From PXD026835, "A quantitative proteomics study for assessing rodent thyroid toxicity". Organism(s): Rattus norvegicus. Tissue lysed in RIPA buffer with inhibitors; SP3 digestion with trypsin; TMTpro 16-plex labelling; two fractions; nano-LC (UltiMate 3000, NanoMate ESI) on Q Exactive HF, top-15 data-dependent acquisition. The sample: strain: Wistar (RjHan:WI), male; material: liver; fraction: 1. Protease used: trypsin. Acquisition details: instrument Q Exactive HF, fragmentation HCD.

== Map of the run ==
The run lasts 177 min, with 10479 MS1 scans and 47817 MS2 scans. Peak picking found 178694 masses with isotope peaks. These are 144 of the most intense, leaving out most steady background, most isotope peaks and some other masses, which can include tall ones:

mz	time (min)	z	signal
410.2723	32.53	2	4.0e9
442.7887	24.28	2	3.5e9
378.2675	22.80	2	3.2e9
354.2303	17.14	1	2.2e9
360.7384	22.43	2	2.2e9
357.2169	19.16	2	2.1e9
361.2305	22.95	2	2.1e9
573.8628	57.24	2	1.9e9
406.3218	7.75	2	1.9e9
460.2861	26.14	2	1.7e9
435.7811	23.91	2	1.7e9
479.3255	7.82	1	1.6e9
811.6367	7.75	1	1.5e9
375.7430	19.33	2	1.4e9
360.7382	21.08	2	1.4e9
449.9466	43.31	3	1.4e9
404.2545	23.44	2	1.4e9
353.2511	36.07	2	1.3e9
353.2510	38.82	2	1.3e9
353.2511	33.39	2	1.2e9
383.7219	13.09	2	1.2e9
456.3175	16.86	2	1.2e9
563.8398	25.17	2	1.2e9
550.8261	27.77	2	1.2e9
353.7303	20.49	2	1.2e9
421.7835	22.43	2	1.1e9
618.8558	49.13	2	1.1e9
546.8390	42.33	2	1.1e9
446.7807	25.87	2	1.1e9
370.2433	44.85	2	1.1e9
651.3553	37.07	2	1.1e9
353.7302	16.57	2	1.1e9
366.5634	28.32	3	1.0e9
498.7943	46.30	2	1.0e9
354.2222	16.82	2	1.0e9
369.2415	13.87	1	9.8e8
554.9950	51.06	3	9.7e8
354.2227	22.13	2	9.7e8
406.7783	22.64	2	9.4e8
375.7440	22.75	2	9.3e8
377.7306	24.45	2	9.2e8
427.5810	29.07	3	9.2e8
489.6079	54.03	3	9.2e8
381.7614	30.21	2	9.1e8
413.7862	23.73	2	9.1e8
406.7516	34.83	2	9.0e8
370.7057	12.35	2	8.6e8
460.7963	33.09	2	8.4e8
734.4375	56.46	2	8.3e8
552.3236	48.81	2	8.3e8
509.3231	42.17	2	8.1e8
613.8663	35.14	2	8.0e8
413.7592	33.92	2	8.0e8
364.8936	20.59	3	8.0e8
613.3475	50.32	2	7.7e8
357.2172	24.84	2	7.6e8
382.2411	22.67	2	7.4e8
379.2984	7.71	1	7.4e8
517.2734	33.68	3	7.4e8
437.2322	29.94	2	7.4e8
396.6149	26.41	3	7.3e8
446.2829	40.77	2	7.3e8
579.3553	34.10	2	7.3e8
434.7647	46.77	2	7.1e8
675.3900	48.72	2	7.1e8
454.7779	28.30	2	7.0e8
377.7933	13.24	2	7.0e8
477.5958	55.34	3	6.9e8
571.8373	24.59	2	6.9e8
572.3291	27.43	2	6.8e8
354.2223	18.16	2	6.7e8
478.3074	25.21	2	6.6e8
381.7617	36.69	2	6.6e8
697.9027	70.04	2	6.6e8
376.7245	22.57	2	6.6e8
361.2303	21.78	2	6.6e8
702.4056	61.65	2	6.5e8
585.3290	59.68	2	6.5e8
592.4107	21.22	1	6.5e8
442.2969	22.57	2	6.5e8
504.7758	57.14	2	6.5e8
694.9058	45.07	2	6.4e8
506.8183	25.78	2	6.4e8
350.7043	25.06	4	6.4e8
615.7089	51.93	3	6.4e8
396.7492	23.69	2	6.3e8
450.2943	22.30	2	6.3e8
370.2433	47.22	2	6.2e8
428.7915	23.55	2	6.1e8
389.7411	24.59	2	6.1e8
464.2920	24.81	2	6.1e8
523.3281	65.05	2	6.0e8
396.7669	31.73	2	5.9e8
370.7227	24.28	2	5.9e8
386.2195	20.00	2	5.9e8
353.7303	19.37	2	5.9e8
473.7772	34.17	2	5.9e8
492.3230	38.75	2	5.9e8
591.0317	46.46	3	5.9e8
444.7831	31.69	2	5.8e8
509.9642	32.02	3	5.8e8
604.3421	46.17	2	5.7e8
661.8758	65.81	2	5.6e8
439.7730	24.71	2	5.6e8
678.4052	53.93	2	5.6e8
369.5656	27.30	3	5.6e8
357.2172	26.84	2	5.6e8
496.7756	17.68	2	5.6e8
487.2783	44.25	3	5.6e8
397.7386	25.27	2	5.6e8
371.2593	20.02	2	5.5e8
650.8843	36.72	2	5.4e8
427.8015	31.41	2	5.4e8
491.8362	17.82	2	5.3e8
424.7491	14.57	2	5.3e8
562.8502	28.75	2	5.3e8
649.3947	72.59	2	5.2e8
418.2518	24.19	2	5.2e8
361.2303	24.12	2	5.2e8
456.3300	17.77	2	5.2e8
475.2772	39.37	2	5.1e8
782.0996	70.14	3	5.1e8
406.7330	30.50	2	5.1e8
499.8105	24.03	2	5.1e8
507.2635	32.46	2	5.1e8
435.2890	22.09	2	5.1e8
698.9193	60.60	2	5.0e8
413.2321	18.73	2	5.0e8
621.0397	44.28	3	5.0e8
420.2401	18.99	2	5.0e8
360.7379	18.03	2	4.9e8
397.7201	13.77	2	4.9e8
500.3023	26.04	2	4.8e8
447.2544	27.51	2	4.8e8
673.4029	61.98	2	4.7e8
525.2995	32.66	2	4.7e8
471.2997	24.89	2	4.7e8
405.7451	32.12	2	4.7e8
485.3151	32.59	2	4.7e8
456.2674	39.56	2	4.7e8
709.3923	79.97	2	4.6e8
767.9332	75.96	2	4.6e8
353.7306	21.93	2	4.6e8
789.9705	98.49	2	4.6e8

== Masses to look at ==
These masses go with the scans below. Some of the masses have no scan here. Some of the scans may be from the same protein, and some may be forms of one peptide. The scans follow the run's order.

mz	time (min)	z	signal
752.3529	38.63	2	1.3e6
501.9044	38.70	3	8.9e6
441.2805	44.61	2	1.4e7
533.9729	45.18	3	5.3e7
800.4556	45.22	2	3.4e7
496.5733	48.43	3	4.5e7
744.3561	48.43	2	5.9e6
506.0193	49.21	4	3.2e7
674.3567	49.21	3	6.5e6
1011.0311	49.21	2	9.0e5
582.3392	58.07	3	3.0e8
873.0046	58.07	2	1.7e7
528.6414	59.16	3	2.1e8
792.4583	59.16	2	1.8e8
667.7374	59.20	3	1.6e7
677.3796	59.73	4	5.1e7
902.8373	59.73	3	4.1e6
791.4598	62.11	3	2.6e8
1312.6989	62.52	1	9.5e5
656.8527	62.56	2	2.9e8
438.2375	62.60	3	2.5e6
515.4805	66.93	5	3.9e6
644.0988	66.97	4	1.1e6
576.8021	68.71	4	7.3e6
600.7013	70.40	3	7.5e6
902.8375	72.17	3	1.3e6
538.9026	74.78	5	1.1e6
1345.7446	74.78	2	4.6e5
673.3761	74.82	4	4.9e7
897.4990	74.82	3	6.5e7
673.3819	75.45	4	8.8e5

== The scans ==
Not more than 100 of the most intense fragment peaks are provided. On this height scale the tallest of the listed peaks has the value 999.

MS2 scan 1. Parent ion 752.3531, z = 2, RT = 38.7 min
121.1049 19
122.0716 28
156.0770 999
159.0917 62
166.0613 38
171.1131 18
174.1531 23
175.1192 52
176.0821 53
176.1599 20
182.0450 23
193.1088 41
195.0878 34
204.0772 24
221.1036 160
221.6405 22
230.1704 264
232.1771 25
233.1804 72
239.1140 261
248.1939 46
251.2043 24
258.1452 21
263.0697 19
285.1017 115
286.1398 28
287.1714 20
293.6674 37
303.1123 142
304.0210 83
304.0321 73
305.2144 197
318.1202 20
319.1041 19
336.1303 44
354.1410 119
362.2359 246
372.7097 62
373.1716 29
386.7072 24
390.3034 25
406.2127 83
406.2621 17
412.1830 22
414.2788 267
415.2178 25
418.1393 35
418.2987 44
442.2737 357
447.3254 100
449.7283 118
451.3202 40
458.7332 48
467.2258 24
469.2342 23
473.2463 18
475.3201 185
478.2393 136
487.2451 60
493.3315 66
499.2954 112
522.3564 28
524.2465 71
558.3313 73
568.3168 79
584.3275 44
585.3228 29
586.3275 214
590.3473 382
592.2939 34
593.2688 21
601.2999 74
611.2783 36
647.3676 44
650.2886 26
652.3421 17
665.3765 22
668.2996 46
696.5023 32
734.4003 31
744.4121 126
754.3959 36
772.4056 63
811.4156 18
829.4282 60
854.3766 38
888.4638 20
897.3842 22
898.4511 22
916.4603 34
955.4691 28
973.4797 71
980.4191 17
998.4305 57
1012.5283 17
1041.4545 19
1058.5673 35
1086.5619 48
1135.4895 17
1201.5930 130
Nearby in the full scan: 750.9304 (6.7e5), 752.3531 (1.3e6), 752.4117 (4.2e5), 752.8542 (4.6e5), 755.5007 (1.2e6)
Best candidate: [TMTpro]-HGSWGSGLDM[Oxidation]H
Confidence in the match: high
Protein: Betaine--homocysteine S-methyltransferase 1 (Bhmt, O09171)
What each peak is: 156.08 y1 | 303.11 y2 | 418.14 y3 | 442.27 b1 | 499.30 b2 | 586.33 b3 | 772.41 b4 | 829.43 b5 | 415.22 b5^2 | 916.46 b6 | 458.73 b6^2 | 973.48 b7 | 487.25 b7^2 | 1086.56 b8 | 1201.59 b9 | 601.30 b9^2 | 239.11 y2-CH4SO | 285.10 y2-H2O | 354.14 y3-CH4SO | 467.23 y4-CH4SO | 524.25 y5-CH4SO | 611.28 y6-CH4SO | 668.30 y7-CH4SO | 854.38 y8-CH4SO | 998.43 y10-CH4SO | 568.32 b3-H2O | 754.40 b4-H2O | 811.42 b5-H2O | 406.21 b5-H2O^2 | 898.45 b6-H2O | 449.73 b6-H2O^2 | 955.47 b7-H2O | 478.24 b7-H2O^2 | 592.29 b9-H2O^2 | 414.28 a1 | 558.33 a3 | 744.41 a4 | 888.46 a6 | 1058.57 a8 | 171.11 int GL | 258.15 int SGL | 263.07 int DM[Oxidation] | 286.14 int GLD | 373.17 int SGLD | 159.09 Imm-W | 305.21 whole tag

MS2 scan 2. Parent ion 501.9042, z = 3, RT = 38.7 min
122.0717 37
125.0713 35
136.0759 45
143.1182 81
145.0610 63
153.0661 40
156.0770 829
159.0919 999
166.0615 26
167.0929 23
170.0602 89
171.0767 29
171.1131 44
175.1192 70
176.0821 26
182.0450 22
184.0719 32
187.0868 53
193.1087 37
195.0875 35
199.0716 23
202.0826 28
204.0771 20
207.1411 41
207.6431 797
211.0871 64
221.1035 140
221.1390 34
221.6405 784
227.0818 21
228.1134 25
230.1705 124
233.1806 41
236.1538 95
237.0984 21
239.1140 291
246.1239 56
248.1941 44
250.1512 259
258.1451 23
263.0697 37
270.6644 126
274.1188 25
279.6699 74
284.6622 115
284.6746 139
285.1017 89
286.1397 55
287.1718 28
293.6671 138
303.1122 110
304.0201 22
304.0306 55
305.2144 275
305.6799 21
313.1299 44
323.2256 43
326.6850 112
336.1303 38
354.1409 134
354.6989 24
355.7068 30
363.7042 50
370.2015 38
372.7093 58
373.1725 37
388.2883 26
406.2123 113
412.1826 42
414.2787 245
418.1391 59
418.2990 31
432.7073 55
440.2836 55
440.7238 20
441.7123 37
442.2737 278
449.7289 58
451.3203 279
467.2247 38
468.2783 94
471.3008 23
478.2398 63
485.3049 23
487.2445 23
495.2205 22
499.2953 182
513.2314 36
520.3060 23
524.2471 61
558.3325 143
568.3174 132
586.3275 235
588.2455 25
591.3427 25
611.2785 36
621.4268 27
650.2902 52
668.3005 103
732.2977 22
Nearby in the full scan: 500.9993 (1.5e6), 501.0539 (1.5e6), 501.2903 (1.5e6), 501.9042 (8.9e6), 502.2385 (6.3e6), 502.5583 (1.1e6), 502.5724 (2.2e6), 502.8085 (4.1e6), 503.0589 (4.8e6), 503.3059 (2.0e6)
Same neutral mass as scan 1, at another charge and at about the same time. Shared peaks include scan 1's b1, b2, b3, b7^2, y1, y2 and y3.
Best candidate: [TMTpro]-HGSWGSGLDM[Oxidation]H
Confidence in the match: high
Protein: Betaine--homocysteine S-methyltransferase 1 (Bhmt, O09171)
What each peak is: 156.08 y1 | 303.11 y2 | 418.14 y3 | 588.25 y5 | 732.30 y7 | 442.27 b1 | 221.64 b1^2 | 499.30 b2 | 250.15 b2^2 | 586.33 b3 | 293.67 b3^2 | 487.24 b7^2 | 239.11 y2-CH4SO | 285.10 y2-H2O | 354.14 y3-CH4SO | 467.22 y4-CH4SO | 524.25 y5-CH4SO | 611.28 y6-CH4SO | 668.30 y7-CH4SO | 568.32 b3-H2O | 284.66 b3-H2O^2 | 406.21 b5-H2O^2 | 449.73 b6-H2O^2 | 478.24 b7-H2O^2 | 414.28 a1 | 471.30 a2 | 558.33 a3 | 143.12 int GL-CO | 145.06 int GS | 171.11 int GL | 184.07 int GSG-H2O | 202.08 int GSG | 246.12 int SW-CO | 258.15 int SGL | 263.07 int DM[Oxidation] | 274.12 int SW | 286.14 int GLD | 373.17 int SGLD | 159.09 Imm-W | 305.21 whole tag

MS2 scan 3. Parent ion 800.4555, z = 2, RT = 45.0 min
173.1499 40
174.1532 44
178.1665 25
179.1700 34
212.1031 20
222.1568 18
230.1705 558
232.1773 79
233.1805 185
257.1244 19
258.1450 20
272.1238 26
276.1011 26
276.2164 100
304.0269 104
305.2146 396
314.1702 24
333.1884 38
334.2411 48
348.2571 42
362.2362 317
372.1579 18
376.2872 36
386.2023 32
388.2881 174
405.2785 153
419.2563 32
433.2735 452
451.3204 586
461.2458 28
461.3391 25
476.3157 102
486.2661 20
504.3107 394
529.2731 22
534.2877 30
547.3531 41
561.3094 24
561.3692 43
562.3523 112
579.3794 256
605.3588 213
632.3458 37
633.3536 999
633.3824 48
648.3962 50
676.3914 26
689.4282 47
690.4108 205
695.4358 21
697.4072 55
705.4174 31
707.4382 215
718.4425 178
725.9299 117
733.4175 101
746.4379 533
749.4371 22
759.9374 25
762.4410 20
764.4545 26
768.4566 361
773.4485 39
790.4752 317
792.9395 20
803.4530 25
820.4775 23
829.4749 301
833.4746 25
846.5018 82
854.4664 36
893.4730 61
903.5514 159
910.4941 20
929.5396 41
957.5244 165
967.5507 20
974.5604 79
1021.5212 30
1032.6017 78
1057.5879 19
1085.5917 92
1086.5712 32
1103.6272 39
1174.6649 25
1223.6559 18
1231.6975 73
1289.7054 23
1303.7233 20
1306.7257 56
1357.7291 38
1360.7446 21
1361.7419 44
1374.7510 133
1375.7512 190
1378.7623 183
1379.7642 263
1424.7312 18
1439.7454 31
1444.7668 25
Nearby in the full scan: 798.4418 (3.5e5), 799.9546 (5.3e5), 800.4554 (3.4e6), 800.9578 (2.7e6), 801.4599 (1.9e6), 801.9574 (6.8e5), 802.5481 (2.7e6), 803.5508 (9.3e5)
Best candidate: [TMTpro]-GAAELM[Oxidation]QQK[TMTpro]
Confidence in the match: high
Protein: Betaine--homocysteine S-methyltransferase 1 (Bhmt, O09171)
What each peak is: 451.32 y1 | 579.38 y2 | 707.44 y3 | 854.47 y4 | 967.55 y5 | 362.24 b1 | 433.27 b2 | 504.31 b3 | 633.35 b4 | 746.44 b5 | 893.47 b6 | 561.37 y2-H2O | 562.35 y2-NH3 | 689.43 y3-H2O | 690.41 y3-NH3 | 790.48 y4-CH4SO | 1032.60 y6-CH4SO | 829.47 b6-CH4SO | 1085.59 b8-CH4SO | 334.24 a1 | 405.28 a2 | 476.32 a3 | 605.36 a4 | 718.44 a5 | 768.46 p-CH4SO^2 | 257.12 int QQ | 272.12 int AAE | 276.10 int M[Oxidation]Q | 314.17 int AEL | 305.21 whole tag

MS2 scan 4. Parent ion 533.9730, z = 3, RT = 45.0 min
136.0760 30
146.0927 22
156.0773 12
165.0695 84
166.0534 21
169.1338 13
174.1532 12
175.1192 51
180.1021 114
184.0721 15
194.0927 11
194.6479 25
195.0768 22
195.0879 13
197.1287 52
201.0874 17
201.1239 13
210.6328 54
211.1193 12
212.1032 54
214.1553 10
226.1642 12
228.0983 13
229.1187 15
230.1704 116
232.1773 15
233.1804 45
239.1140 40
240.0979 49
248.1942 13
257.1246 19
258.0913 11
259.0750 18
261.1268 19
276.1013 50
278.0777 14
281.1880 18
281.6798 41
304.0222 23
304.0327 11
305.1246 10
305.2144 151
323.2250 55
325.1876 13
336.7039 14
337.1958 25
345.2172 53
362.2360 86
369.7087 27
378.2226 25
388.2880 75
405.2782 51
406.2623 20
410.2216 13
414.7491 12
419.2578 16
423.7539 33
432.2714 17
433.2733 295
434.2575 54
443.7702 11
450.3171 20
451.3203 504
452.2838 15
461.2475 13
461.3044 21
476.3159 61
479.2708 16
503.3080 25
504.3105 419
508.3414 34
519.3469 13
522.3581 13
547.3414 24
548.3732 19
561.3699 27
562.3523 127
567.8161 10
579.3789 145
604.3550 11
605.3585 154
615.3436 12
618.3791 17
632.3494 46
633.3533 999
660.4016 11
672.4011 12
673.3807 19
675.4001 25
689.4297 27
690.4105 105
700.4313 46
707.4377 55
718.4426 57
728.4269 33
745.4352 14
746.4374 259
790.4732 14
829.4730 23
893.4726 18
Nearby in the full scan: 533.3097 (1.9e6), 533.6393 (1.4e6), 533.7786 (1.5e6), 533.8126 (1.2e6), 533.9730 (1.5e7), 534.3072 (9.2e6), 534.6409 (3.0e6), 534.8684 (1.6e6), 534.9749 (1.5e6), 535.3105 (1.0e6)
Same neutral mass as scan 3, in a different charge state and at about the same time. The peaks in common include that scan's b2, b3, b4, b5, b6, y1, y2 and y3.
Best candidate: [TMTpro]-GAAELM[Oxidation]QQK[TMTpro]
Confidence in the match: high
Protein: Betaine--homocysteine S-methyltransferase 1 (Bhmt, O09171)
What each peak is: 451.32 y1 | 226.16 y1^2 | 579.38 y2 | 707.44 y3 | 362.24 b1 | 433.27 b2 | 504.31 b3 | 633.35 b4 | 746.44 b5 | 893.47 b6 | 561.37 y2-H2O | 562.35 y2-NH3 | 281.68 y2-NH3^2 | 689.43 y3-H2O | 690.41 y3-NH3 | 790.47 y4-CH4SO | 615.34 b4-H2O | 728.43 b5-H2O | 829.47 b6-CH4SO | 405.28 a2 | 476.32 a3 | 605.36 a4 | 718.44 a5 | 201.09 int AE | 257.12 int QQ | 261.13 int LM[Oxidation] | 276.10 int M[Oxidation]Q | 305.21 whole tag

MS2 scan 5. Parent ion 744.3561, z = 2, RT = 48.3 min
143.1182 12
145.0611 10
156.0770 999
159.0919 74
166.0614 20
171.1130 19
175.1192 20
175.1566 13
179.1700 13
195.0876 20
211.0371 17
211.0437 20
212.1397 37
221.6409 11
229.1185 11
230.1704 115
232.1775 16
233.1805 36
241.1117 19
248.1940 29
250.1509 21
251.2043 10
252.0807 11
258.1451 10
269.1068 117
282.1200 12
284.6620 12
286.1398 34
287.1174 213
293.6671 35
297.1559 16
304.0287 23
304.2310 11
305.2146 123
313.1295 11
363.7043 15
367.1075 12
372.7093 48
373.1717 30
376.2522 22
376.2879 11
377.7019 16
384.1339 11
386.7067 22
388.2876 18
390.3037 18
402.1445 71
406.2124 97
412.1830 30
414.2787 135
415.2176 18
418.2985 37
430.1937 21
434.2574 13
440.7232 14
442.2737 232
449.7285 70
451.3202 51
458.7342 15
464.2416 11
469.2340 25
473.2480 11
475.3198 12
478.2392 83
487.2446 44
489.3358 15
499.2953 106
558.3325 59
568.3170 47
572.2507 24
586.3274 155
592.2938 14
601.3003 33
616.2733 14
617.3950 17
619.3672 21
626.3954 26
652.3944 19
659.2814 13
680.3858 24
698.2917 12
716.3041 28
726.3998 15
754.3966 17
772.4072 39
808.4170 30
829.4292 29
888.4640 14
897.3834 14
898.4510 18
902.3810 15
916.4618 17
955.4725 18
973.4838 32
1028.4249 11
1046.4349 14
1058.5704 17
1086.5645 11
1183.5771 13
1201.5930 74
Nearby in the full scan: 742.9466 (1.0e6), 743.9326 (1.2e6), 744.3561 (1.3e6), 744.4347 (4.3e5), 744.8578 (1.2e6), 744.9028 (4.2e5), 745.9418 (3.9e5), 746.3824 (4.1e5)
Relative to scan 2, this peptide measures about 15.99 Da lighter. The peaks in common include scan 2's b1, b2, b3, b7^2 and y1. Shifted by that mass: scan 2's y2 to 287.12, y3 to 402.14, y5 to 572.25, y7 to 716.30.
Best candidate: [TMTpro]-HGSWGSGLDMH
Confidence in the match: high
Protein: Betaine--homocysteine S-methyltransferase 1 (Bhmt, O09171)
What each peak is: 156.08 y1 | 287.12 y2 | 402.14 y3 | 572.25 y5 | 659.28 y6 | 716.30 y7 | 902.38 y8 | 1046.43 y10 | 442.27 b1 | 499.30 b2 | 586.33 b3 | 772.41 b4 | 829.43 b5 | 415.22 b5^2 | 916.46 b6 | 458.73 b6^2 | 973.48 b7 | 487.24 b7^2 | 1086.56 b8 | 1201.59 b9 | 601.30 b9^2 | 269.11 y2-H2O | 384.13 y3-H2O | 698.29 y7-H2O | 1028.42 y10-H2O | 568.32 b3-H2O | 754.40 b4-H2O | 406.21 b5-H2O^2 | 898.45 b6-H2O | 449.73 b6-H2O^2 | 955.47 b7-H2O | 478.24 b7-H2O^2 | 1183.58 b9-H2O | 592.29 b9-H2O^2 | 414.28 a1 | 558.33 a3 | 888.46 a6 | 1058.57 a8 | 143.12 int GL-CO | 145.06 int GS | 171.11 int GL | 229.12 int LD | 258.15 int SGL | 286.14 int GLD | 373.17 int SGLD | 159.09 Imm-W | 305.21 whole tag

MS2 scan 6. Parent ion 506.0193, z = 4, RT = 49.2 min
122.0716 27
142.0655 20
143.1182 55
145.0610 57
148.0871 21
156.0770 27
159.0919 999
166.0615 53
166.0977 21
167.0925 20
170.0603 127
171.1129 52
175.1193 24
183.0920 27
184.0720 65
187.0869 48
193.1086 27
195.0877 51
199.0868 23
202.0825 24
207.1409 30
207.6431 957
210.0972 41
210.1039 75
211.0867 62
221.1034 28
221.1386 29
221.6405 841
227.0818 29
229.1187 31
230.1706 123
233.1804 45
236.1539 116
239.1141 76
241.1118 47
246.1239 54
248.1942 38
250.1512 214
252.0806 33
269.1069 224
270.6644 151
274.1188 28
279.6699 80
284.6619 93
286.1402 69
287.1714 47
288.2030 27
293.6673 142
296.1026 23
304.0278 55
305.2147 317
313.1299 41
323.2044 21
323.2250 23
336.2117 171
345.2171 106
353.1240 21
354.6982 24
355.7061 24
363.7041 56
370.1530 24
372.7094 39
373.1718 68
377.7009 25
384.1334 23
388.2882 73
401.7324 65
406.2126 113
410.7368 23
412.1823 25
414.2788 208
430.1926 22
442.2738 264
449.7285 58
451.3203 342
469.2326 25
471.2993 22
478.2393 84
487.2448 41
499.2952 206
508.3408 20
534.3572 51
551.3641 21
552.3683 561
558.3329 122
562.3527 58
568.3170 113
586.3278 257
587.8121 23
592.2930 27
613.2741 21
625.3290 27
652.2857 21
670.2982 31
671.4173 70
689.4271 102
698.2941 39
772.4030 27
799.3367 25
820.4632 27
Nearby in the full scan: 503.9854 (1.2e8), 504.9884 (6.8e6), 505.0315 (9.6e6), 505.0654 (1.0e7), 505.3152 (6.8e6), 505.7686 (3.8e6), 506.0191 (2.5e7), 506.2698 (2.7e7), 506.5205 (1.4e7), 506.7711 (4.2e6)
Relative to scan 5, the neutral mass is about 533.35 Da heavier. The peaks in common include scan 5's b1, b2, b3, b4 and b7^2. Moved by the same mass: scan 5's y1 to 689.43 (y3 here), y2 to 820.46 (y4 here).
Best candidate: [TMTpro]-HGSWGSGLDMHTK[TMTpro]
Confidence in the match: high
Protein: Betaine--homocysteine S-methyltransferase 1 (Bhmt, O09171)
What each peak is: 451.32 y1 | 552.37 y2 | 689.43 y3 | 345.22 y3^2 | 820.46 y4 | 410.74 y4^2 | 625.33 y9^2 | 442.27 b1 | 221.64 b1^2 | 499.30 b2 | 250.15 b2^2 | 586.33 b3 | 293.67 b3^2 | 772.40 b4 | 487.24 b7^2 | 534.36 y2-H2O | 671.42 y3-H2O | 336.21 y3-H2O^2 | 401.73 y4-H2O^2 | 587.81 y8-H2O^2 | 568.32 b3-H2O | 284.66 b3-H2O^2 | 377.70 b4-H2O^2 | 406.21 b5-H2O^2 | 449.73 b6-H2O^2 | 478.24 b7-H2O^2 | 592.29 b9-H2O^2 | 414.28 a1 | 471.30 a2 | 558.33 a3 | 143.12 int GL-CO | 145.06 int GS | 171.11 int GL | 184.07 int GSG-H2O | 202.08 int GSG | 221.10 int HT-H2O | 229.12 int LD | 239.11 int HT | 241.11 int MH-CO | 246.12 int SW-CO | 269.11 int MH | 274.12 int SW | 286.14 int GLD | 370.15 int MHT | 373.17 int SGLD | 384.13 int DMH | 159.09 Imm-W | 305.21 whole tag

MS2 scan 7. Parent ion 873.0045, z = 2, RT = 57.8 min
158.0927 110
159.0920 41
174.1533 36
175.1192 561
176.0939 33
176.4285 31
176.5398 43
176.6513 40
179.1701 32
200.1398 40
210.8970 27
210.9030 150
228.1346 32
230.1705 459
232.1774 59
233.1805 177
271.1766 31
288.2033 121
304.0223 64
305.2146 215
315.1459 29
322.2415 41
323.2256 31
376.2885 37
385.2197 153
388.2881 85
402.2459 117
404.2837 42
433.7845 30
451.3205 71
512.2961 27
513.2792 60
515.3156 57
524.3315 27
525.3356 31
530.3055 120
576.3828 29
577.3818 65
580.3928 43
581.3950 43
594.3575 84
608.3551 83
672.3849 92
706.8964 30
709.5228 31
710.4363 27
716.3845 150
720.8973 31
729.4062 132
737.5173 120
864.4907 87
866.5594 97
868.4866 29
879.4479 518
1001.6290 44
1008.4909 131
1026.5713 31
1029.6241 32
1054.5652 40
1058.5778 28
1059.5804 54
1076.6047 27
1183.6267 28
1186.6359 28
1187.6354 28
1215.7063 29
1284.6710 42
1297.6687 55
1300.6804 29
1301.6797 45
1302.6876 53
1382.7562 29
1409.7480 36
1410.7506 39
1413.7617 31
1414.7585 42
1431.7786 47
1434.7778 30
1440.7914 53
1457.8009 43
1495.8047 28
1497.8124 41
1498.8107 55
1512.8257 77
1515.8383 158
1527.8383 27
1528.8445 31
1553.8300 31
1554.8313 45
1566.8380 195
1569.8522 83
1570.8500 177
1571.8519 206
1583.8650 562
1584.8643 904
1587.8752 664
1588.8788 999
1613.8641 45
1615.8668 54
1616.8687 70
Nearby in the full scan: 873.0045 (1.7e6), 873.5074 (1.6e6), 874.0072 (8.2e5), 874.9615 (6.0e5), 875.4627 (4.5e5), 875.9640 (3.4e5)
Best candidate: [TMTpro]-K[TMTpro]EYWQNLR
Confidence in the match: high
Protein: Betaine--homocysteine S-methyltransferase 1 (Bhmt, O09171)
What each peak is: 175.12 y1 | 288.20 y2 | 402.25 y3 | 530.31 y4 | 716.38 y5 | 879.45 y6 | 1008.49 y7 | 737.52 b1 | 866.56 b2 | 1029.62 b3 | 1215.71 b4 | 608.36 b4^2 | 672.38 b5^2 | 1457.80 b6 | 729.41 b6^2 | 158.09 y1-NH3 | 271.18 y2-NH3 | 385.22 y3-NH3 | 512.30 y4-H2O | 513.28 y4-NH3 | 720.90 b6-NH3^2 | 709.52 a1 | 1001.63 a3 | 864.49 p-NH3^2 | 159.09 Imm-W | 305.21 whole tag

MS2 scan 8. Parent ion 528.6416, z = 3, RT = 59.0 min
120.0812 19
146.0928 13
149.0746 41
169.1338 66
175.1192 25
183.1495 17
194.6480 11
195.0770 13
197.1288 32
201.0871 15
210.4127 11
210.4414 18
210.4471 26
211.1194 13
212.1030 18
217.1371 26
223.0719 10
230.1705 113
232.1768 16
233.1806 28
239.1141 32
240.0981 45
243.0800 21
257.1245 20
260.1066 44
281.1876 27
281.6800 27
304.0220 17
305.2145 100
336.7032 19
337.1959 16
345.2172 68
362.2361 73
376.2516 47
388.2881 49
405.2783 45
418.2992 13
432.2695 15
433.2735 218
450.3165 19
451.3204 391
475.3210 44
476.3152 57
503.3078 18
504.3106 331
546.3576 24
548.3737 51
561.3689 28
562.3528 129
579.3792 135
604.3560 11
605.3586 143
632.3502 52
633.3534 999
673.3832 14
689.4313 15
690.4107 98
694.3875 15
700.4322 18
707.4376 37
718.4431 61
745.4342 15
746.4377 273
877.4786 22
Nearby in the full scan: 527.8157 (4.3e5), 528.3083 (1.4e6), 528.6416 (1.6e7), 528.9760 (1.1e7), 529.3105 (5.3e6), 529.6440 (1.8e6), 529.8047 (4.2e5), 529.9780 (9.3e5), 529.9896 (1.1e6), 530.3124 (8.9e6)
Compared with scan 3, the neutral mass is about 15.99 Da lighter. Shared peaks include that scan's b1, b2, b3, b4, b5, y1, y2 and y3. Shifted by that mass: that scan's b6 to 877.48.
Best candidate: [TMTpro]-GAAELMQQK[TMTpro]
Confidence in the match: high
Protein: Betaine--homocysteine S-methyltransferase 1 (Bhmt, O09171)
What each peak is: 451.32 y1 | 579.38 y2 | 707.44 y3 | 362.24 b1 | 433.27 b2 | 504.31 b3 | 633.35 b4 | 746.44 b5 | 877.48 b6 | 561.37 y2-H2O | 562.35 y2-NH3 | 281.68 y2-NH3^2 | 689.43 y3-H2O | 690.41 y3-NH3 | 405.28 a2 | 476.32 a3 | 605.36 a4 | 718.44 a5 | 201.09 int AE | 257.12 int QQ | 260.11 int MQ | 305.21 whole tag

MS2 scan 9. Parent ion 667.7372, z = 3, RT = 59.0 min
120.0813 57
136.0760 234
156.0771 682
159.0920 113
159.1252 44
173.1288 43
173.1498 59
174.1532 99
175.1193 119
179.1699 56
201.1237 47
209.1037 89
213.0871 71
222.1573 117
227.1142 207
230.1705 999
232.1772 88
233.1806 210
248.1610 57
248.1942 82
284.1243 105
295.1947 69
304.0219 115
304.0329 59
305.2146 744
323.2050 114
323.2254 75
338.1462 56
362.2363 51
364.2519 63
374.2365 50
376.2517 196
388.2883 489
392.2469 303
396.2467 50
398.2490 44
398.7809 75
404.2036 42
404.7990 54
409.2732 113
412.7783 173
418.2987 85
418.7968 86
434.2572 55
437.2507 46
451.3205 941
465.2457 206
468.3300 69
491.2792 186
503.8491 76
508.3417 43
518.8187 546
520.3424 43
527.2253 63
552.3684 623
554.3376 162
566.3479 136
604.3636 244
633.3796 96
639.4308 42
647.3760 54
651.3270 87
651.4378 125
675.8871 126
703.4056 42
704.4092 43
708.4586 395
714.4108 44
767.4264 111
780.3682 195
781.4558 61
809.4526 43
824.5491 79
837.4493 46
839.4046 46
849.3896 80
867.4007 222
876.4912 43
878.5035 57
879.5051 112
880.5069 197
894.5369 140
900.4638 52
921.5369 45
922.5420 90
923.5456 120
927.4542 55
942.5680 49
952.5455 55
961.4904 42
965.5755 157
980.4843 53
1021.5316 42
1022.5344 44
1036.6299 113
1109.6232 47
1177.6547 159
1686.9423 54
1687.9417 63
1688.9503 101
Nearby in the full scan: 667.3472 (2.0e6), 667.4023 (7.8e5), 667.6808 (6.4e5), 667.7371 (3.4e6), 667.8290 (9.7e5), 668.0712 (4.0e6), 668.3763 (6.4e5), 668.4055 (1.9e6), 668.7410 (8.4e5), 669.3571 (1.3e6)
Best candidate: [TMTpro]-SK[TMTpro]PDAWGVTK[TMTpro]
Confidence in the match: high
Protein: Betaine--homocysteine S-methyltransferase 1 (Bhmt, O09171)
What each peak is: 451.32 y1 | 552.37 y2 | 651.44 y3 | 708.46 y4 | 894.54 y5 | 965.58 y6 | 1177.65 y8 | 392.25 b1 | 824.55 b2 | 412.78 b2^2 | 1036.63 b4 | 518.82 b4^2 | 554.34 b5^2 | 647.38 b6^2 | 675.89 b7^2 | 767.43 b9-NH3^2 | 364.25 a1 | 284.12 int PDA | 527.23 int PDAWG | 159.09 Imm-W | 305.21 whole tag

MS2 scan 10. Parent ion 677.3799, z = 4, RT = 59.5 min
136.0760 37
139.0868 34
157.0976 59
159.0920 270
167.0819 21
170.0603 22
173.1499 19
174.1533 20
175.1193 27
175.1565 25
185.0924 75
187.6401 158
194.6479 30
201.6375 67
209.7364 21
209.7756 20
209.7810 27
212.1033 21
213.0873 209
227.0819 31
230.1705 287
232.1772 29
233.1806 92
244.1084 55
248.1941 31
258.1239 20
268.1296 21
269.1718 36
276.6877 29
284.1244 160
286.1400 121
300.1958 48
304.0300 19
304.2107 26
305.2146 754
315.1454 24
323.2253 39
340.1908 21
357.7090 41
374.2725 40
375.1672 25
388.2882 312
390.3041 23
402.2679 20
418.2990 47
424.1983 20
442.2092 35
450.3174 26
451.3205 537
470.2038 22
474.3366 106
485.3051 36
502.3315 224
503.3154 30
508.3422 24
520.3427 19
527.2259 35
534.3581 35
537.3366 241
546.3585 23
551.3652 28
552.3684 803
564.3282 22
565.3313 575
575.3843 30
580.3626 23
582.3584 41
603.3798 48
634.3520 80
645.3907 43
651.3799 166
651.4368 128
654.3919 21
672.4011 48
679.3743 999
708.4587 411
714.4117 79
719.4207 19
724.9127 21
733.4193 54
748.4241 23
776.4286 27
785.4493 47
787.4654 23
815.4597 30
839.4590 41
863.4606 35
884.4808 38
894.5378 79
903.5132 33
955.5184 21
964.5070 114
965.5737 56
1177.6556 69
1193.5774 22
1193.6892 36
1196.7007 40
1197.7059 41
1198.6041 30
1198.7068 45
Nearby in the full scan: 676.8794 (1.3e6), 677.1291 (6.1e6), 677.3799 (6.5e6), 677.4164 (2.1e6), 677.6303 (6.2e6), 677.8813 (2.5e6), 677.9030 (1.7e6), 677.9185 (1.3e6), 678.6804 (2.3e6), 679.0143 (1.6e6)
Against scan 9, this peptide measures about 705.30 Da heavier. The peaks in common include scan 9's y1, y2, y3, y4, y5, y6 and y8.
Best candidate: [TMTpro]-PYNPSM[Oxidation]SK[TMTpro]PDAWGVTK[TMTpro]
Confidence in the match: fairly high
Protein: Betaine--homocysteine S-methyltransferase 1 (Bhmt, O09171)
What each peak is: 451.32 y1 | 552.37 y2 | 276.69 y2^2 | 651.44 y3 | 708.46 y4 | 894.54 y5 | 965.57 y6 | 1177.66 y8 | 402.27 b1 | 565.33 b2 | 679.37 b3 | 776.43 b4 | 863.46 b5 | 534.36 y2-H2O | 374.27 a1 | 537.34 a2 | 651.38 a3 | 157.10 int GV | 167.08 int PS-H2O | 185.09 int PS | 212.10 int NP | 213.09 int PD | 244.11 int WG | 258.12 int AW | 284.12 int PDA | 315.15 int AWG | 375.17 int YNP | 470.20 int PDAW | 502.33 int SK[TMTpro]-H2O | 520.34 int SK[TMTpro] | 527.23 int PDAWG | 645.39 int K[TMTpro]PD | 136.08 Imm-Y | 159.09 Imm-W | 305.21 whole tag

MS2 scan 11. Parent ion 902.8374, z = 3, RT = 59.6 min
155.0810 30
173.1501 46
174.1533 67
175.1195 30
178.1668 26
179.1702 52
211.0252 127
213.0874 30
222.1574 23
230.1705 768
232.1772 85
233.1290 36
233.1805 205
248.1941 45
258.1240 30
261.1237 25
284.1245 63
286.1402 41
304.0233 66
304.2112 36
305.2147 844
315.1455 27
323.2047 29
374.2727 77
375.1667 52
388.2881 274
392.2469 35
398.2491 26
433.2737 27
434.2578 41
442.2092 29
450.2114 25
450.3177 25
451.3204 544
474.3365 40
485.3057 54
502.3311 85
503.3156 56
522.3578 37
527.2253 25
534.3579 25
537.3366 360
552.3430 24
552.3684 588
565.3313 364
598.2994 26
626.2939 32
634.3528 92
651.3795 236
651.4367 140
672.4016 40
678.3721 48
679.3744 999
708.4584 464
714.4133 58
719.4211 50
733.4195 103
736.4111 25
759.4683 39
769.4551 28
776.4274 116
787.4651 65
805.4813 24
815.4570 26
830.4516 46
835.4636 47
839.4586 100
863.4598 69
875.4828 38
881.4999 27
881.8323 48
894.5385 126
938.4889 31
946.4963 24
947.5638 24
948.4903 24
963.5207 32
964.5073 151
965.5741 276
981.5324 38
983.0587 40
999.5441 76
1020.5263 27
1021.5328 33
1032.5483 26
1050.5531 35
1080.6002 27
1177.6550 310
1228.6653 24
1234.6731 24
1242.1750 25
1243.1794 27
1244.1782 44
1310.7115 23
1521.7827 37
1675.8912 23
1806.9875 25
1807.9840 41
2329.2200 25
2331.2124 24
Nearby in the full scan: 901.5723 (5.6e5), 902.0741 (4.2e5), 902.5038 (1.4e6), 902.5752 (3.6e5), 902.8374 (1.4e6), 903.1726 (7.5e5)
The same neutral mass as scan 10, in a different charge state and at about the same time. Recurring here: that scan's b5, y1, y2, y3, y4, y5, y6 and y8.
Best candidate: [TMTpro]-PYNPSM[Oxidation]SK[TMTpro]PDAWGVTK[TMTpro]
Confidence in the match: fairly high
Protein: Betaine--homocysteine S-methyltransferase 1 (Bhmt, O09171)
What each peak is: 451.32 y1 | 552.37 y2 | 651.44 y3 | 708.46 y4 | 894.54 y5 | 965.57 y6 | 1080.60 y7 | 1177.66 y8 | 805.48 y9^2 | 565.33 b2 | 679.37 b3 | 776.43 b4 | 863.46 b5 | 534.36 y2-H2O | 947.56 y6-H2O | 946.50 b6-CH4SO | 374.27 a1 | 537.34 a2 | 651.38 a3 | 835.46 a5 | 881.50 p-CH4SO^3 | 213.09 int PD | 258.12 int AW | 284.12 int PDA | 315.15 int AWG | 375.17 int YNP | 527.23 int PDAWG | 626.29 int PDAWGV | 305.21 whole tag | 881.83 p-CH4SO^3 M+1

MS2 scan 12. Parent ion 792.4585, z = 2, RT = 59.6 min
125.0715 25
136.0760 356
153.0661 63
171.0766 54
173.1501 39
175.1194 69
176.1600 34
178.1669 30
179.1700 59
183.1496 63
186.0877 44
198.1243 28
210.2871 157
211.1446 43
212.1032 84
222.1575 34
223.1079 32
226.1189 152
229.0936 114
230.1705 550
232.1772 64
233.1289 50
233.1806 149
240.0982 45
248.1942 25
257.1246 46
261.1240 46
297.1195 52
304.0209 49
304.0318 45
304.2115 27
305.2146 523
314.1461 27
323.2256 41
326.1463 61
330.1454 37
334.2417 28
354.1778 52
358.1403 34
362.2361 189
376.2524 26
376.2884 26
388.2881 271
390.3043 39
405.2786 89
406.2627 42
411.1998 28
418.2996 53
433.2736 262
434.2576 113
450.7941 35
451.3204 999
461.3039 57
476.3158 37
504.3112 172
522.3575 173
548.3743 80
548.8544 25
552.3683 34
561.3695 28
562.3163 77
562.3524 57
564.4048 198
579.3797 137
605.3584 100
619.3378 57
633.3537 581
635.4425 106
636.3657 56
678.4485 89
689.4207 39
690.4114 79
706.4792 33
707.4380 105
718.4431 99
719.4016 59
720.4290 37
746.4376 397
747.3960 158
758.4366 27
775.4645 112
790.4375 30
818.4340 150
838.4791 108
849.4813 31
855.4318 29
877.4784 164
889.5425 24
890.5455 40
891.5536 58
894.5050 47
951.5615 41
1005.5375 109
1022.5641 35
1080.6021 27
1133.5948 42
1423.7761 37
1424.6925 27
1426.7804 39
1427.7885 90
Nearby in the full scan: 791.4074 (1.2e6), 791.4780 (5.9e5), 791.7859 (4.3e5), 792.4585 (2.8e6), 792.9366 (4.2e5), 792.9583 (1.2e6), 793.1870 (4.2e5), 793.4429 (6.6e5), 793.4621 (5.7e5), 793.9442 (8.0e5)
The same neutral mass as scan 8, at another charge. Shared peaks include that scan's b2, b3, b4, b5, b6, y1, y2 and y3.
Best candidate: [TMTpro]-GAAELMQQK[TMTpro]
Confidence in the match: high
Protein: Betaine--homocysteine S-methyltransferase 1 (Bhmt, O09171)
What each peak is: 451.32 y1 | 579.38 y2 | 707.44 y3 | 838.48 y4 | 951.56 y5 | 1080.60 y6 | 362.24 b1 | 433.27 b2 | 504.31 b3 | 633.35 b4 | 746.44 b5 | 877.48 b6 | 1005.54 b7 | 1133.59 b8 | 561.37 y2-H2O | 562.35 y2-NH3 | 690.41 y3-NH3 | 334.24 a1 | 405.28 a2 | 476.32 a3 | 605.36 a4 | 718.44 a5 | 849.48 a6 | 305.21 whole tag

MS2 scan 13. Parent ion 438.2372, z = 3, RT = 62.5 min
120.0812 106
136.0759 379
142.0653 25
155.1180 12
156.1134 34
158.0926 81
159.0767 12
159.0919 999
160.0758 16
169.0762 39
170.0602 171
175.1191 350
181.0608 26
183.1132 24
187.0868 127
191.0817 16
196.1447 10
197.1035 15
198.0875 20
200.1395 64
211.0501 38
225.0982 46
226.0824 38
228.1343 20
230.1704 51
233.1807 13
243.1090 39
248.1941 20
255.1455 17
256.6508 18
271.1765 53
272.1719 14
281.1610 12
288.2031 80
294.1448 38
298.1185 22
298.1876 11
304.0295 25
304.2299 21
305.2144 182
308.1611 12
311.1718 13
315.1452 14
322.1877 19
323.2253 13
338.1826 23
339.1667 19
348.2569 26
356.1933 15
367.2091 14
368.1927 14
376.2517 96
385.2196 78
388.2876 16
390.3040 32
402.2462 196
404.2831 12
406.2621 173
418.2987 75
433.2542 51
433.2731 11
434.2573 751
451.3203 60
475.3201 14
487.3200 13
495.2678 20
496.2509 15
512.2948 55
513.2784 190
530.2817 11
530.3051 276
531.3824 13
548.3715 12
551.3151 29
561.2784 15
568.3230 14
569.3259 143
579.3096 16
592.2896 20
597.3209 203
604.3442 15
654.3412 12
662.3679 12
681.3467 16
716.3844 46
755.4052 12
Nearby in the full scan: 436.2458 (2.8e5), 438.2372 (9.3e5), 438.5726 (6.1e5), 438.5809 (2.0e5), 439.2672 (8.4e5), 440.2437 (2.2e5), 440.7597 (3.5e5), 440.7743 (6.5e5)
Compared with scan 7, this peptide measures about 432.30 Da lighter. Shared peaks include that scan's y1, y2, y3, y4 and y5. Shifted by that mass: that scan's b2 to 434.26 (b1 here), b3 to 597.32 (b2 here).
Best candidate: [TMTpro]-EYWQNLR
Confidence in the match: high
Protein: Betaine--homocysteine S-methyltransferase 1 (Bhmt, O09171)
What each peak is: 175.12 y1 | 288.20 y2 | 402.25 y3 | 530.31 y4 | 716.38 y5 | 434.26 b1 | 597.32 b2 | 158.09 y1-NH3 | 271.18 y2-NH3 | 385.22 y3-NH3 | 512.29 y4-H2O | 513.28 y4-NH3 | 579.31 b2-H2O | 406.26 a1 | 569.33 a2 | 755.41 a3 | 200.14 int NL-CO | 228.13 int NL | 243.11 int QN | 315.15 int WQ | 356.19 int QNL | 136.08 Imm-Y | 159.09 Imm-W | 305.21 whole tag

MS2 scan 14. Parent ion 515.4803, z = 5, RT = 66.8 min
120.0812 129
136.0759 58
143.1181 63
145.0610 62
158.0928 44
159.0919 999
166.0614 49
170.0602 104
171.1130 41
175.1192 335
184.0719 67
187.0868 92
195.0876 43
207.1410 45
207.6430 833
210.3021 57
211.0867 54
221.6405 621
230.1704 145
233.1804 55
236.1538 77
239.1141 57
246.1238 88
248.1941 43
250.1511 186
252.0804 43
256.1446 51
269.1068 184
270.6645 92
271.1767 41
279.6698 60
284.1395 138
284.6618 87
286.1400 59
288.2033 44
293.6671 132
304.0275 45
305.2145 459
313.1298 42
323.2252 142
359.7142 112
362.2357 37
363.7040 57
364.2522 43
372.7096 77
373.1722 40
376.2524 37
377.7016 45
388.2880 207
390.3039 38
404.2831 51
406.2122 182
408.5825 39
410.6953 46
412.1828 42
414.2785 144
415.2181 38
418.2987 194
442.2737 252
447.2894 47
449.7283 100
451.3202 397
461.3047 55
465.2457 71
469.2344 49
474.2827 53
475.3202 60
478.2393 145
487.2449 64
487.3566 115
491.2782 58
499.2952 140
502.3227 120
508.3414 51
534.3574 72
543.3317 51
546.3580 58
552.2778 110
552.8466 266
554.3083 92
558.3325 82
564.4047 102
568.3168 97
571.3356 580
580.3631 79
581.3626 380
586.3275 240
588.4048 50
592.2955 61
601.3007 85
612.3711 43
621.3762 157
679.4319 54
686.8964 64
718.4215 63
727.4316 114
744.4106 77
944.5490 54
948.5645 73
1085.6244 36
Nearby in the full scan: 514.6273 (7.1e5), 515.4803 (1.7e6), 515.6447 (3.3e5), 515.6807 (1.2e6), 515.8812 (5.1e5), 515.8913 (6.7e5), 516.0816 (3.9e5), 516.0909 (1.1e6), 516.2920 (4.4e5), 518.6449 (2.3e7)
Relative to scan 6, the neutral mass is about 552.32 Da heavier. Shared peaks include that scan's b1, b1^2, b2, b2^2, b3, b3^2 and b7^2. Shifted by that mass, divided by the ion's charge: that scan's y3^2 to 621.38 (y7^2 here), y4^2 to 686.90 (y8^2 here).
Best candidate: [TMTpro]-HGSWGSGLDMHTK[TMTpro]PWIR
Confidence in the match: high
Protein: Betaine--homocysteine S-methyltransferase 1 (Bhmt, O09171)
What each peak is: 175.12 y1 | 288.20 y2 | 474.28 y3 | 571.34 y4 | 502.32 y5^2 | 552.85 y6^2 | 621.38 y7^2 | 686.90 y8^2 | 744.41 y9^2 | 442.27 b1 | 221.64 b1^2 | 499.30 b2 | 250.15 b2^2 | 586.33 b3 | 293.67 b3^2 | 415.22 b5^2 | 487.24 b7^2 | 601.30 b9^2 | 158.09 y1-NH3 | 271.18 y2-NH3 | 554.31 y4-NH3 | 612.37 y7-H2O^2 | 568.32 b3-H2O | 284.66 b3-H2O^2 | 377.70 b4-H2O^2 | 406.21 b5-H2O^2 | 449.73 b6-H2O^2 | 478.24 b7-H2O^2 | 592.30 b9-H2O^2 | 414.28 a1 | 558.33 a3 | 143.12 int GL-CO | 145.06 int GS | 171.11 int GL | 239.11 int HT | 256.14 int PW-CO | 269.11 int MH | 284.14 int PW | 286.14 int GLD | 373.17 int SGLD | 534.36 int TK[TMTpro] | 159.09 Imm-W | 305.21 whole tag

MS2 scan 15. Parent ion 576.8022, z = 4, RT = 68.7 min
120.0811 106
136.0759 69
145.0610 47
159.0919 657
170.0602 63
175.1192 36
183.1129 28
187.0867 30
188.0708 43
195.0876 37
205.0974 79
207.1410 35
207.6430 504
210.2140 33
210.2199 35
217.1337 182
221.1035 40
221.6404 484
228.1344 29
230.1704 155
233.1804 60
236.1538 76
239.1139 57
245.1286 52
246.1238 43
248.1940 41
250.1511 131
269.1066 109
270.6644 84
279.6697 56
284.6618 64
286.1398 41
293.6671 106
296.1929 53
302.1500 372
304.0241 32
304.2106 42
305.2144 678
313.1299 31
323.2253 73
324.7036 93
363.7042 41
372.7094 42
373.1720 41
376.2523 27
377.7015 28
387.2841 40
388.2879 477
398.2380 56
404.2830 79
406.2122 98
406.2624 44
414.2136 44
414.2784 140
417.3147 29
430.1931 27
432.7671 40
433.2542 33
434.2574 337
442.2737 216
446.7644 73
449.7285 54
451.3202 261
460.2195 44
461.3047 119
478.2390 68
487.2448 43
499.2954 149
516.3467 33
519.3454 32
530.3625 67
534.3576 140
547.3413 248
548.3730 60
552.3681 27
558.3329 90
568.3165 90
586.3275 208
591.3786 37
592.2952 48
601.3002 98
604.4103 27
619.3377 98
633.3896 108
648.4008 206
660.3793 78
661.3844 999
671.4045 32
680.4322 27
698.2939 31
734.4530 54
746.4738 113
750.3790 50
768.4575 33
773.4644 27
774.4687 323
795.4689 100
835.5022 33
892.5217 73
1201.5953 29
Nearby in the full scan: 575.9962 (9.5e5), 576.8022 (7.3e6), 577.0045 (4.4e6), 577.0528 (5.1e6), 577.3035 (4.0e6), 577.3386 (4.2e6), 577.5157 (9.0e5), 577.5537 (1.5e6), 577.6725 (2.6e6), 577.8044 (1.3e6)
Against scan 14, this peptide measures about 269.19 Da lighter. Recurring here: that scan's b1, b1^2, b2, b2^2, b3, b3^2, b7^2 and b9^2. Shifted by that mass: that scan's y3 to 205.10 (y1 here), y4 to 302.15 (y2 here).
Best candidate: [TMTpro]-HGSWGSGLDMHTK[TMTpro]PW
Confidence in the match: high
Protein: Betaine--homocysteine S-methyltransferase 1 (Bhmt, O09171)
What each peak is: 205.10 y1 | 302.15 y2 | 734.45 y3 | 835.50 y4 | 442.27 b1 | 221.64 b1^2 | 499.30 b2 | 250.15 b2^2 | 586.33 b3 | 293.67 b3^2 | 487.24 b7^2 | 1201.60 b9 | 601.30 b9^2 | 187.09 y1-H2O | 568.32 b3-H2O | 284.66 b3-H2O^2 | 377.70 b4-H2O^2 | 406.21 b5-H2O^2 | 449.73 b6-H2O^2 | 478.24 b7-H2O^2 | 592.30 b9-H2O^2 | 414.28 a1 | 558.33 a3 | 286.14 int GLD | 373.17 int SGLD | 159.09 Imm-W | 305.21 whole tag

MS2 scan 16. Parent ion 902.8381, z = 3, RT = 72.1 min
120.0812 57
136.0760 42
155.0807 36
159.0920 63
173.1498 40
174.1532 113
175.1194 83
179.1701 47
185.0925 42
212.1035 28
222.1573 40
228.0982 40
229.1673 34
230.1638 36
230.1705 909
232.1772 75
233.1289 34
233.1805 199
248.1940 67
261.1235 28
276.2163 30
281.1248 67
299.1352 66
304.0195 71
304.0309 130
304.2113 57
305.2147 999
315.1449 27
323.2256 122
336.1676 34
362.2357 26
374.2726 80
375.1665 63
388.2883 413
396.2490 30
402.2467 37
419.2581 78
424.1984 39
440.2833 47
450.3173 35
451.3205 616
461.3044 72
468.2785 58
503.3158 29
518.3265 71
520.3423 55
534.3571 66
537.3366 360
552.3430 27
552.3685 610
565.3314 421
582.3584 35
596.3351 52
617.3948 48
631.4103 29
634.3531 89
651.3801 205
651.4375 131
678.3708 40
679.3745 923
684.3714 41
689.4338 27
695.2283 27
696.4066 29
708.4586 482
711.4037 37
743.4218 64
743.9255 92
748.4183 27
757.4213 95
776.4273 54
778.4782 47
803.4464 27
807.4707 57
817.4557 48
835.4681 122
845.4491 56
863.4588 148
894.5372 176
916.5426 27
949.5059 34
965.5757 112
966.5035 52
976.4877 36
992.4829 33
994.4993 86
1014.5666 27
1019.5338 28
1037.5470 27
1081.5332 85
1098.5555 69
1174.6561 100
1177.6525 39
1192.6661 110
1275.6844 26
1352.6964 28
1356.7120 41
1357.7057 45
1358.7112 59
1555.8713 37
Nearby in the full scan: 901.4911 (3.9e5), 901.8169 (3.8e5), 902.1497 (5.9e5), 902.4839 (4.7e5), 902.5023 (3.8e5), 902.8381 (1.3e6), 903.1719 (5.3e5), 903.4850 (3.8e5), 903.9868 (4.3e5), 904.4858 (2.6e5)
The same neutral mass as scan 10, in a different charge state, but 13 min later. Recurring here: that scan's b5, y1, y2, y3, y4, y5, y6 and y8.
Best candidate: [TMTpro]-PYNPSM[Oxidation]SK[TMTpro]PDAWGVTK[TMTpro]
Confidence in the match: medium
Next best: [TMTpro]-PYNPSMSK[TMTpro]P[Oxidation]DAWGVTK[TMTpro] - very low
Localization is not certain.
Protein: Betaine--homocysteine S-methyltransferase 1 (Bhmt, O09171)
What each peak is, taking the likeliest candidate: 451.32 y1 | 552.37 y2 | 651.44 y3 | 708.46 y4 | 894.54 y5 | 965.58 y6 | 1177.65 y8 | 1014.57 y13^2 | 565.33 b2 | 679.37 b3 | 776.43 b4 | 863.46 b5 | 534.36 y2-H2O | 845.45 b5-H2O | 992.48 b6-H2O | 374.27 a1 | 537.34 a2 | 651.38 a3 | 835.47 a5 | 185.09 int PS | 212.10 int NP | 281.12 int NPS-H2O | 299.14 int NPS | 315.14 int AWG | 375.17 int YNP | 520.34 int SK[TMTpro] | 617.39 int SK[TMTpro]P | 136.08 Imm-Y | 159.09 Imm-W | 305.21 whole tag

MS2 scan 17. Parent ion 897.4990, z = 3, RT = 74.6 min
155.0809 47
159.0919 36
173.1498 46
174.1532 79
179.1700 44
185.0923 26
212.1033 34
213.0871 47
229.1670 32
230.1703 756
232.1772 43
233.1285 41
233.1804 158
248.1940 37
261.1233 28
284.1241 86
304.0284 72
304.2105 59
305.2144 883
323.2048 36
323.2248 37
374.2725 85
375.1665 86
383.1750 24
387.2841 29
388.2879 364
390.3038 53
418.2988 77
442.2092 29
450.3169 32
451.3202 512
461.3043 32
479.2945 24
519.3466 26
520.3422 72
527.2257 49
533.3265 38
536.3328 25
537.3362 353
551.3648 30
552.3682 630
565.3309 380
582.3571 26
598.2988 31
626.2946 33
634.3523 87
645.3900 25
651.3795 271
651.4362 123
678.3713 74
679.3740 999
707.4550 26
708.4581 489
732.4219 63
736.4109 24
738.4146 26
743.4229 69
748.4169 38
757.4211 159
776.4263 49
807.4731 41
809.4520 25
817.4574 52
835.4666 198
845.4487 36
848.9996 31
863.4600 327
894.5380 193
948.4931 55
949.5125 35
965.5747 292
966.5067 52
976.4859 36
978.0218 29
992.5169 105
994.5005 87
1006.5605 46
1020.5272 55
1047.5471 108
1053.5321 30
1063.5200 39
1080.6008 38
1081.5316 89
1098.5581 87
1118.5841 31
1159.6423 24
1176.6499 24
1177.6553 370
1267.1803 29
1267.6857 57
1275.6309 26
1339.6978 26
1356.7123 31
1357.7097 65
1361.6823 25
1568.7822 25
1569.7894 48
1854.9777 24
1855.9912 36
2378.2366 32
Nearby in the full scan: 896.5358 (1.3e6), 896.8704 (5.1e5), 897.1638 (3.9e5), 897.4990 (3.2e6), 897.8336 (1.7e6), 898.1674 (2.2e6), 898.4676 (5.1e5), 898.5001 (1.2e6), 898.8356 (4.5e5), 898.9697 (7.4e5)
Against scan 11, this peptide measures about 16.02 Da lighter. Shared peaks include scan 11's y1, y2, y3, y4, y5, y6, y7 and y8.
Best candidate: [TMTpro]-PYNPSMSK[TMTpro]PDAWGVTK[TMTpro]
Confidence in the match: high
Protein: Betaine--homocysteine S-methyltransferase 1 (Bhmt, O09171)
What each peak is: 451.32 y1 | 552.37 y2 | 651.44 y3 | 708.46 y4 | 894.54 y5 | 965.57 y6 | 1080.60 y7 | 1177.66 y8 | 849.00 y10^2 | 1006.56 y13^2 | 565.33 b2 | 679.37 b3 | 776.43 b4 | 863.46 b5 | 994.50 b6 | 1081.53 b7 | 757.42 b8^2 | 1020.53 b13^2 | 1159.64 y8-H2O | 949.51 y12-NH3^2 | 845.45 b5-H2O | 976.49 b6-H2O | 1063.52 b7-H2O | 748.42 b8-H2O^2 | 374.27 a1 | 537.34 a2 | 651.38 a3 | 835.47 a5 | 966.51 a6 | 1053.53 a7 | 185.09 int PS | 212.10 int NP | 213.09 int PD | 284.12 int PDA | 375.17 int YNP | 520.34 int SK[TMTpro] | 527.23 int PDAWG | 626.29 int PDAWGV | 645.39 int K[TMTpro]PD | 732.42 int SK[TMTpro]PD | 738.41 int SMSK[TMTpro] | 159.09 Imm-W | 305.21 whole tag

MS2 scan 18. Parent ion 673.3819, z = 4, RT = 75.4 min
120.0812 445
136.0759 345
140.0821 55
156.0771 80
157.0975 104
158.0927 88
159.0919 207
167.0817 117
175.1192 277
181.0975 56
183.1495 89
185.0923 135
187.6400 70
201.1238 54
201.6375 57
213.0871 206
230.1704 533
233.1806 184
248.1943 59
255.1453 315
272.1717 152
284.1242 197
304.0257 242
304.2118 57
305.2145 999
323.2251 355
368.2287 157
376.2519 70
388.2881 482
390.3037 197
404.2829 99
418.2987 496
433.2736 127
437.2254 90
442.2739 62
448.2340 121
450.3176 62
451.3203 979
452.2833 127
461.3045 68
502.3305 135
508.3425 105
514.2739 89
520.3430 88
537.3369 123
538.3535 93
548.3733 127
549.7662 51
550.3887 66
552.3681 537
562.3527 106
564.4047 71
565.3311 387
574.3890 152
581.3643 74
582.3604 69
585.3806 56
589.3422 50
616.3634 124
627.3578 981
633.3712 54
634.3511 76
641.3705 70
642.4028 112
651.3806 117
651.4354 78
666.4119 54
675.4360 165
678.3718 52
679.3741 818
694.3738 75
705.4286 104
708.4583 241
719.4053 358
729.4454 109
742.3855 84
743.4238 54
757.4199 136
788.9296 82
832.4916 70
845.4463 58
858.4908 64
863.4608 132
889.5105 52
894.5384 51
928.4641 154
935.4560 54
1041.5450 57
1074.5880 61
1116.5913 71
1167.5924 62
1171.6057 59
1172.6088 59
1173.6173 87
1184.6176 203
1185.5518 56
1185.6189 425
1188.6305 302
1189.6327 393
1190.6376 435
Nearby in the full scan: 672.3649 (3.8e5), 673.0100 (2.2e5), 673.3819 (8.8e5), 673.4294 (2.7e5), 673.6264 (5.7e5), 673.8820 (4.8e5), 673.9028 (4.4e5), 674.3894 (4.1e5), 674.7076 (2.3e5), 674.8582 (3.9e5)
The same neutral mass as scan 17, in a different charge state. Recurring here: scan 17's b3, b5, b8^2, y1, y2, y3, y4 and y5.
Best candidate: [TMTpro]-PYNPSMSK[TMTpro]PDAWGVTK[TMTpro]
Confidence in the match: fairly high
Protein: Betaine--homocysteine S-methyltransferase 1 (Bhmt, O09171)
What each peak is: 451.32 y1 | 552.37 y2 | 651.44 y3 | 708.46 y4 | 894.54 y5 | 565.33 b2 | 679.37 b3 | 863.46 b5 | 757.42 b8^2 | 845.45 b5-H2O | 537.34 a2 | 651.38 a3 | 284.12 int PDA | 136.08 Imm-Y | 159.09 Imm-W | 305.21 whole tag

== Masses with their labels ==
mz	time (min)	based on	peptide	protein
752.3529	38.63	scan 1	[TMTpro]-HGSWGSGLDM[Oxidation]H	Bhmt
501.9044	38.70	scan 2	[TMTpro]-HGSWGSGLDM[Oxidation]H	Bhmt
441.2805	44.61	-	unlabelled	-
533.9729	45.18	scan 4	[TMTpro]-GAAELM[Oxidation]QQK[TMTpro]	Bhmt
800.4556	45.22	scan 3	[TMTpro]-GAAELM[Oxidation]QQK[TMTpro]	Bhmt
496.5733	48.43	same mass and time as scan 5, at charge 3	[TMTpro]-HGSWGSGLDMH	Bhmt
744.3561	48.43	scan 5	[TMTpro]-HGSWGSGLDMH	Bhmt
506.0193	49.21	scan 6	[TMTpro]-HGSWGSGLDMHTK[TMTpro]	Bhmt
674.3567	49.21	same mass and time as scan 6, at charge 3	[TMTpro]-HGSWGSGLDMHTK[TMTpro]	Bhmt
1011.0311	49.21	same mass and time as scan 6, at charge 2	[TMTpro]-HGSWGSGLDMHTK[TMTpro]	Bhmt
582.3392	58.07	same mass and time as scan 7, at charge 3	[TMTpro]-K[TMTpro]EYWQNLR	Bhmt
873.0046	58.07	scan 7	[TMTpro]-K[TMTpro]EYWQNLR	Bhmt
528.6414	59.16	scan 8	[TMTpro]-GAAELMQQK[TMTpro]	Bhmt
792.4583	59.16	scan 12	[TMTpro]-GAAELMQQK[TMTpro]	Bhmt
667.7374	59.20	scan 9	[TMTpro]-SK[TMTpro]PDAWGVTK[TMTpro]	Bhmt
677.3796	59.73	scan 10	[TMTpro]-PYNPSM[Oxidation]SK[TMTpro]PDAWGVTK[TMTpro]	Bhmt
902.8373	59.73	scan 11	[TMTpro]-PYNPSM[Oxidation]SK[TMTpro]PDAWGVTK[TMTpro]	Bhmt
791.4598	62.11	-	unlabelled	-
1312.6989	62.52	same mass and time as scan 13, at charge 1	[TMTpro]-EYWQNLR	Bhmt
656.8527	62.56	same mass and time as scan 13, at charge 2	[TMTpro]-EYWQNLR	Bhmt
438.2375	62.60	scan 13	[TMTpro]-EYWQNLR	Bhmt
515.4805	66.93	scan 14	[TMTpro]-HGSWGSGLDMHTK[TMTpro]PWIR	Bhmt
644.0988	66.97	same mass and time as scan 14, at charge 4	[TMTpro]-HGSWGSGLDMHTK[TMTpro]PWIR	Bhmt
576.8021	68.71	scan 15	[TMTpro]-HGSWGSGLDMHTK[TMTpro]PW	Bhmt
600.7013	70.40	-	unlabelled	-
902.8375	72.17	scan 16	[TMTpro]-PYNPSM[Oxidation]SK[TMTpro]PDAWGVTK[TMTpro] (site uncertain)	Bhmt
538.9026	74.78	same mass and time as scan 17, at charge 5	[TMTpro]-PYNPSMSK[TMTpro]PDAWGVTK[TMTpro]	Bhmt
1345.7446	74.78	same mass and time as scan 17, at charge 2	[TMTpro]-PYNPSMSK[TMTpro]PDAWGVTK[TMTpro]	Bhmt
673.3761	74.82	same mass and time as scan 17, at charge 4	[TMTpro]-PYNPSMSK[TMTpro]PDAWGVTK[TMTpro]	Bhmt
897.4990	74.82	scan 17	[TMTpro]-PYNPSMSK[TMTpro]PDAWGVTK[TMTpro]	Bhmt
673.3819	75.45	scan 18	[TMTpro]-PYNPSMSK[TMTpro]PDAWGVTK[TMTpro]	Bhmt

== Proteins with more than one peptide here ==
- Scans 1, 2, 3, 4, 5, 6, 7, 8, 9, 10, 11, 12, 13, 14, 15, 16, 17 and 18: 9 peptides of Betaine--homocysteine S-methyltransferase 1 (Bhmt, O09171). These scans cover residues 328-344, 349-356 and 362-386 of its 407 residues.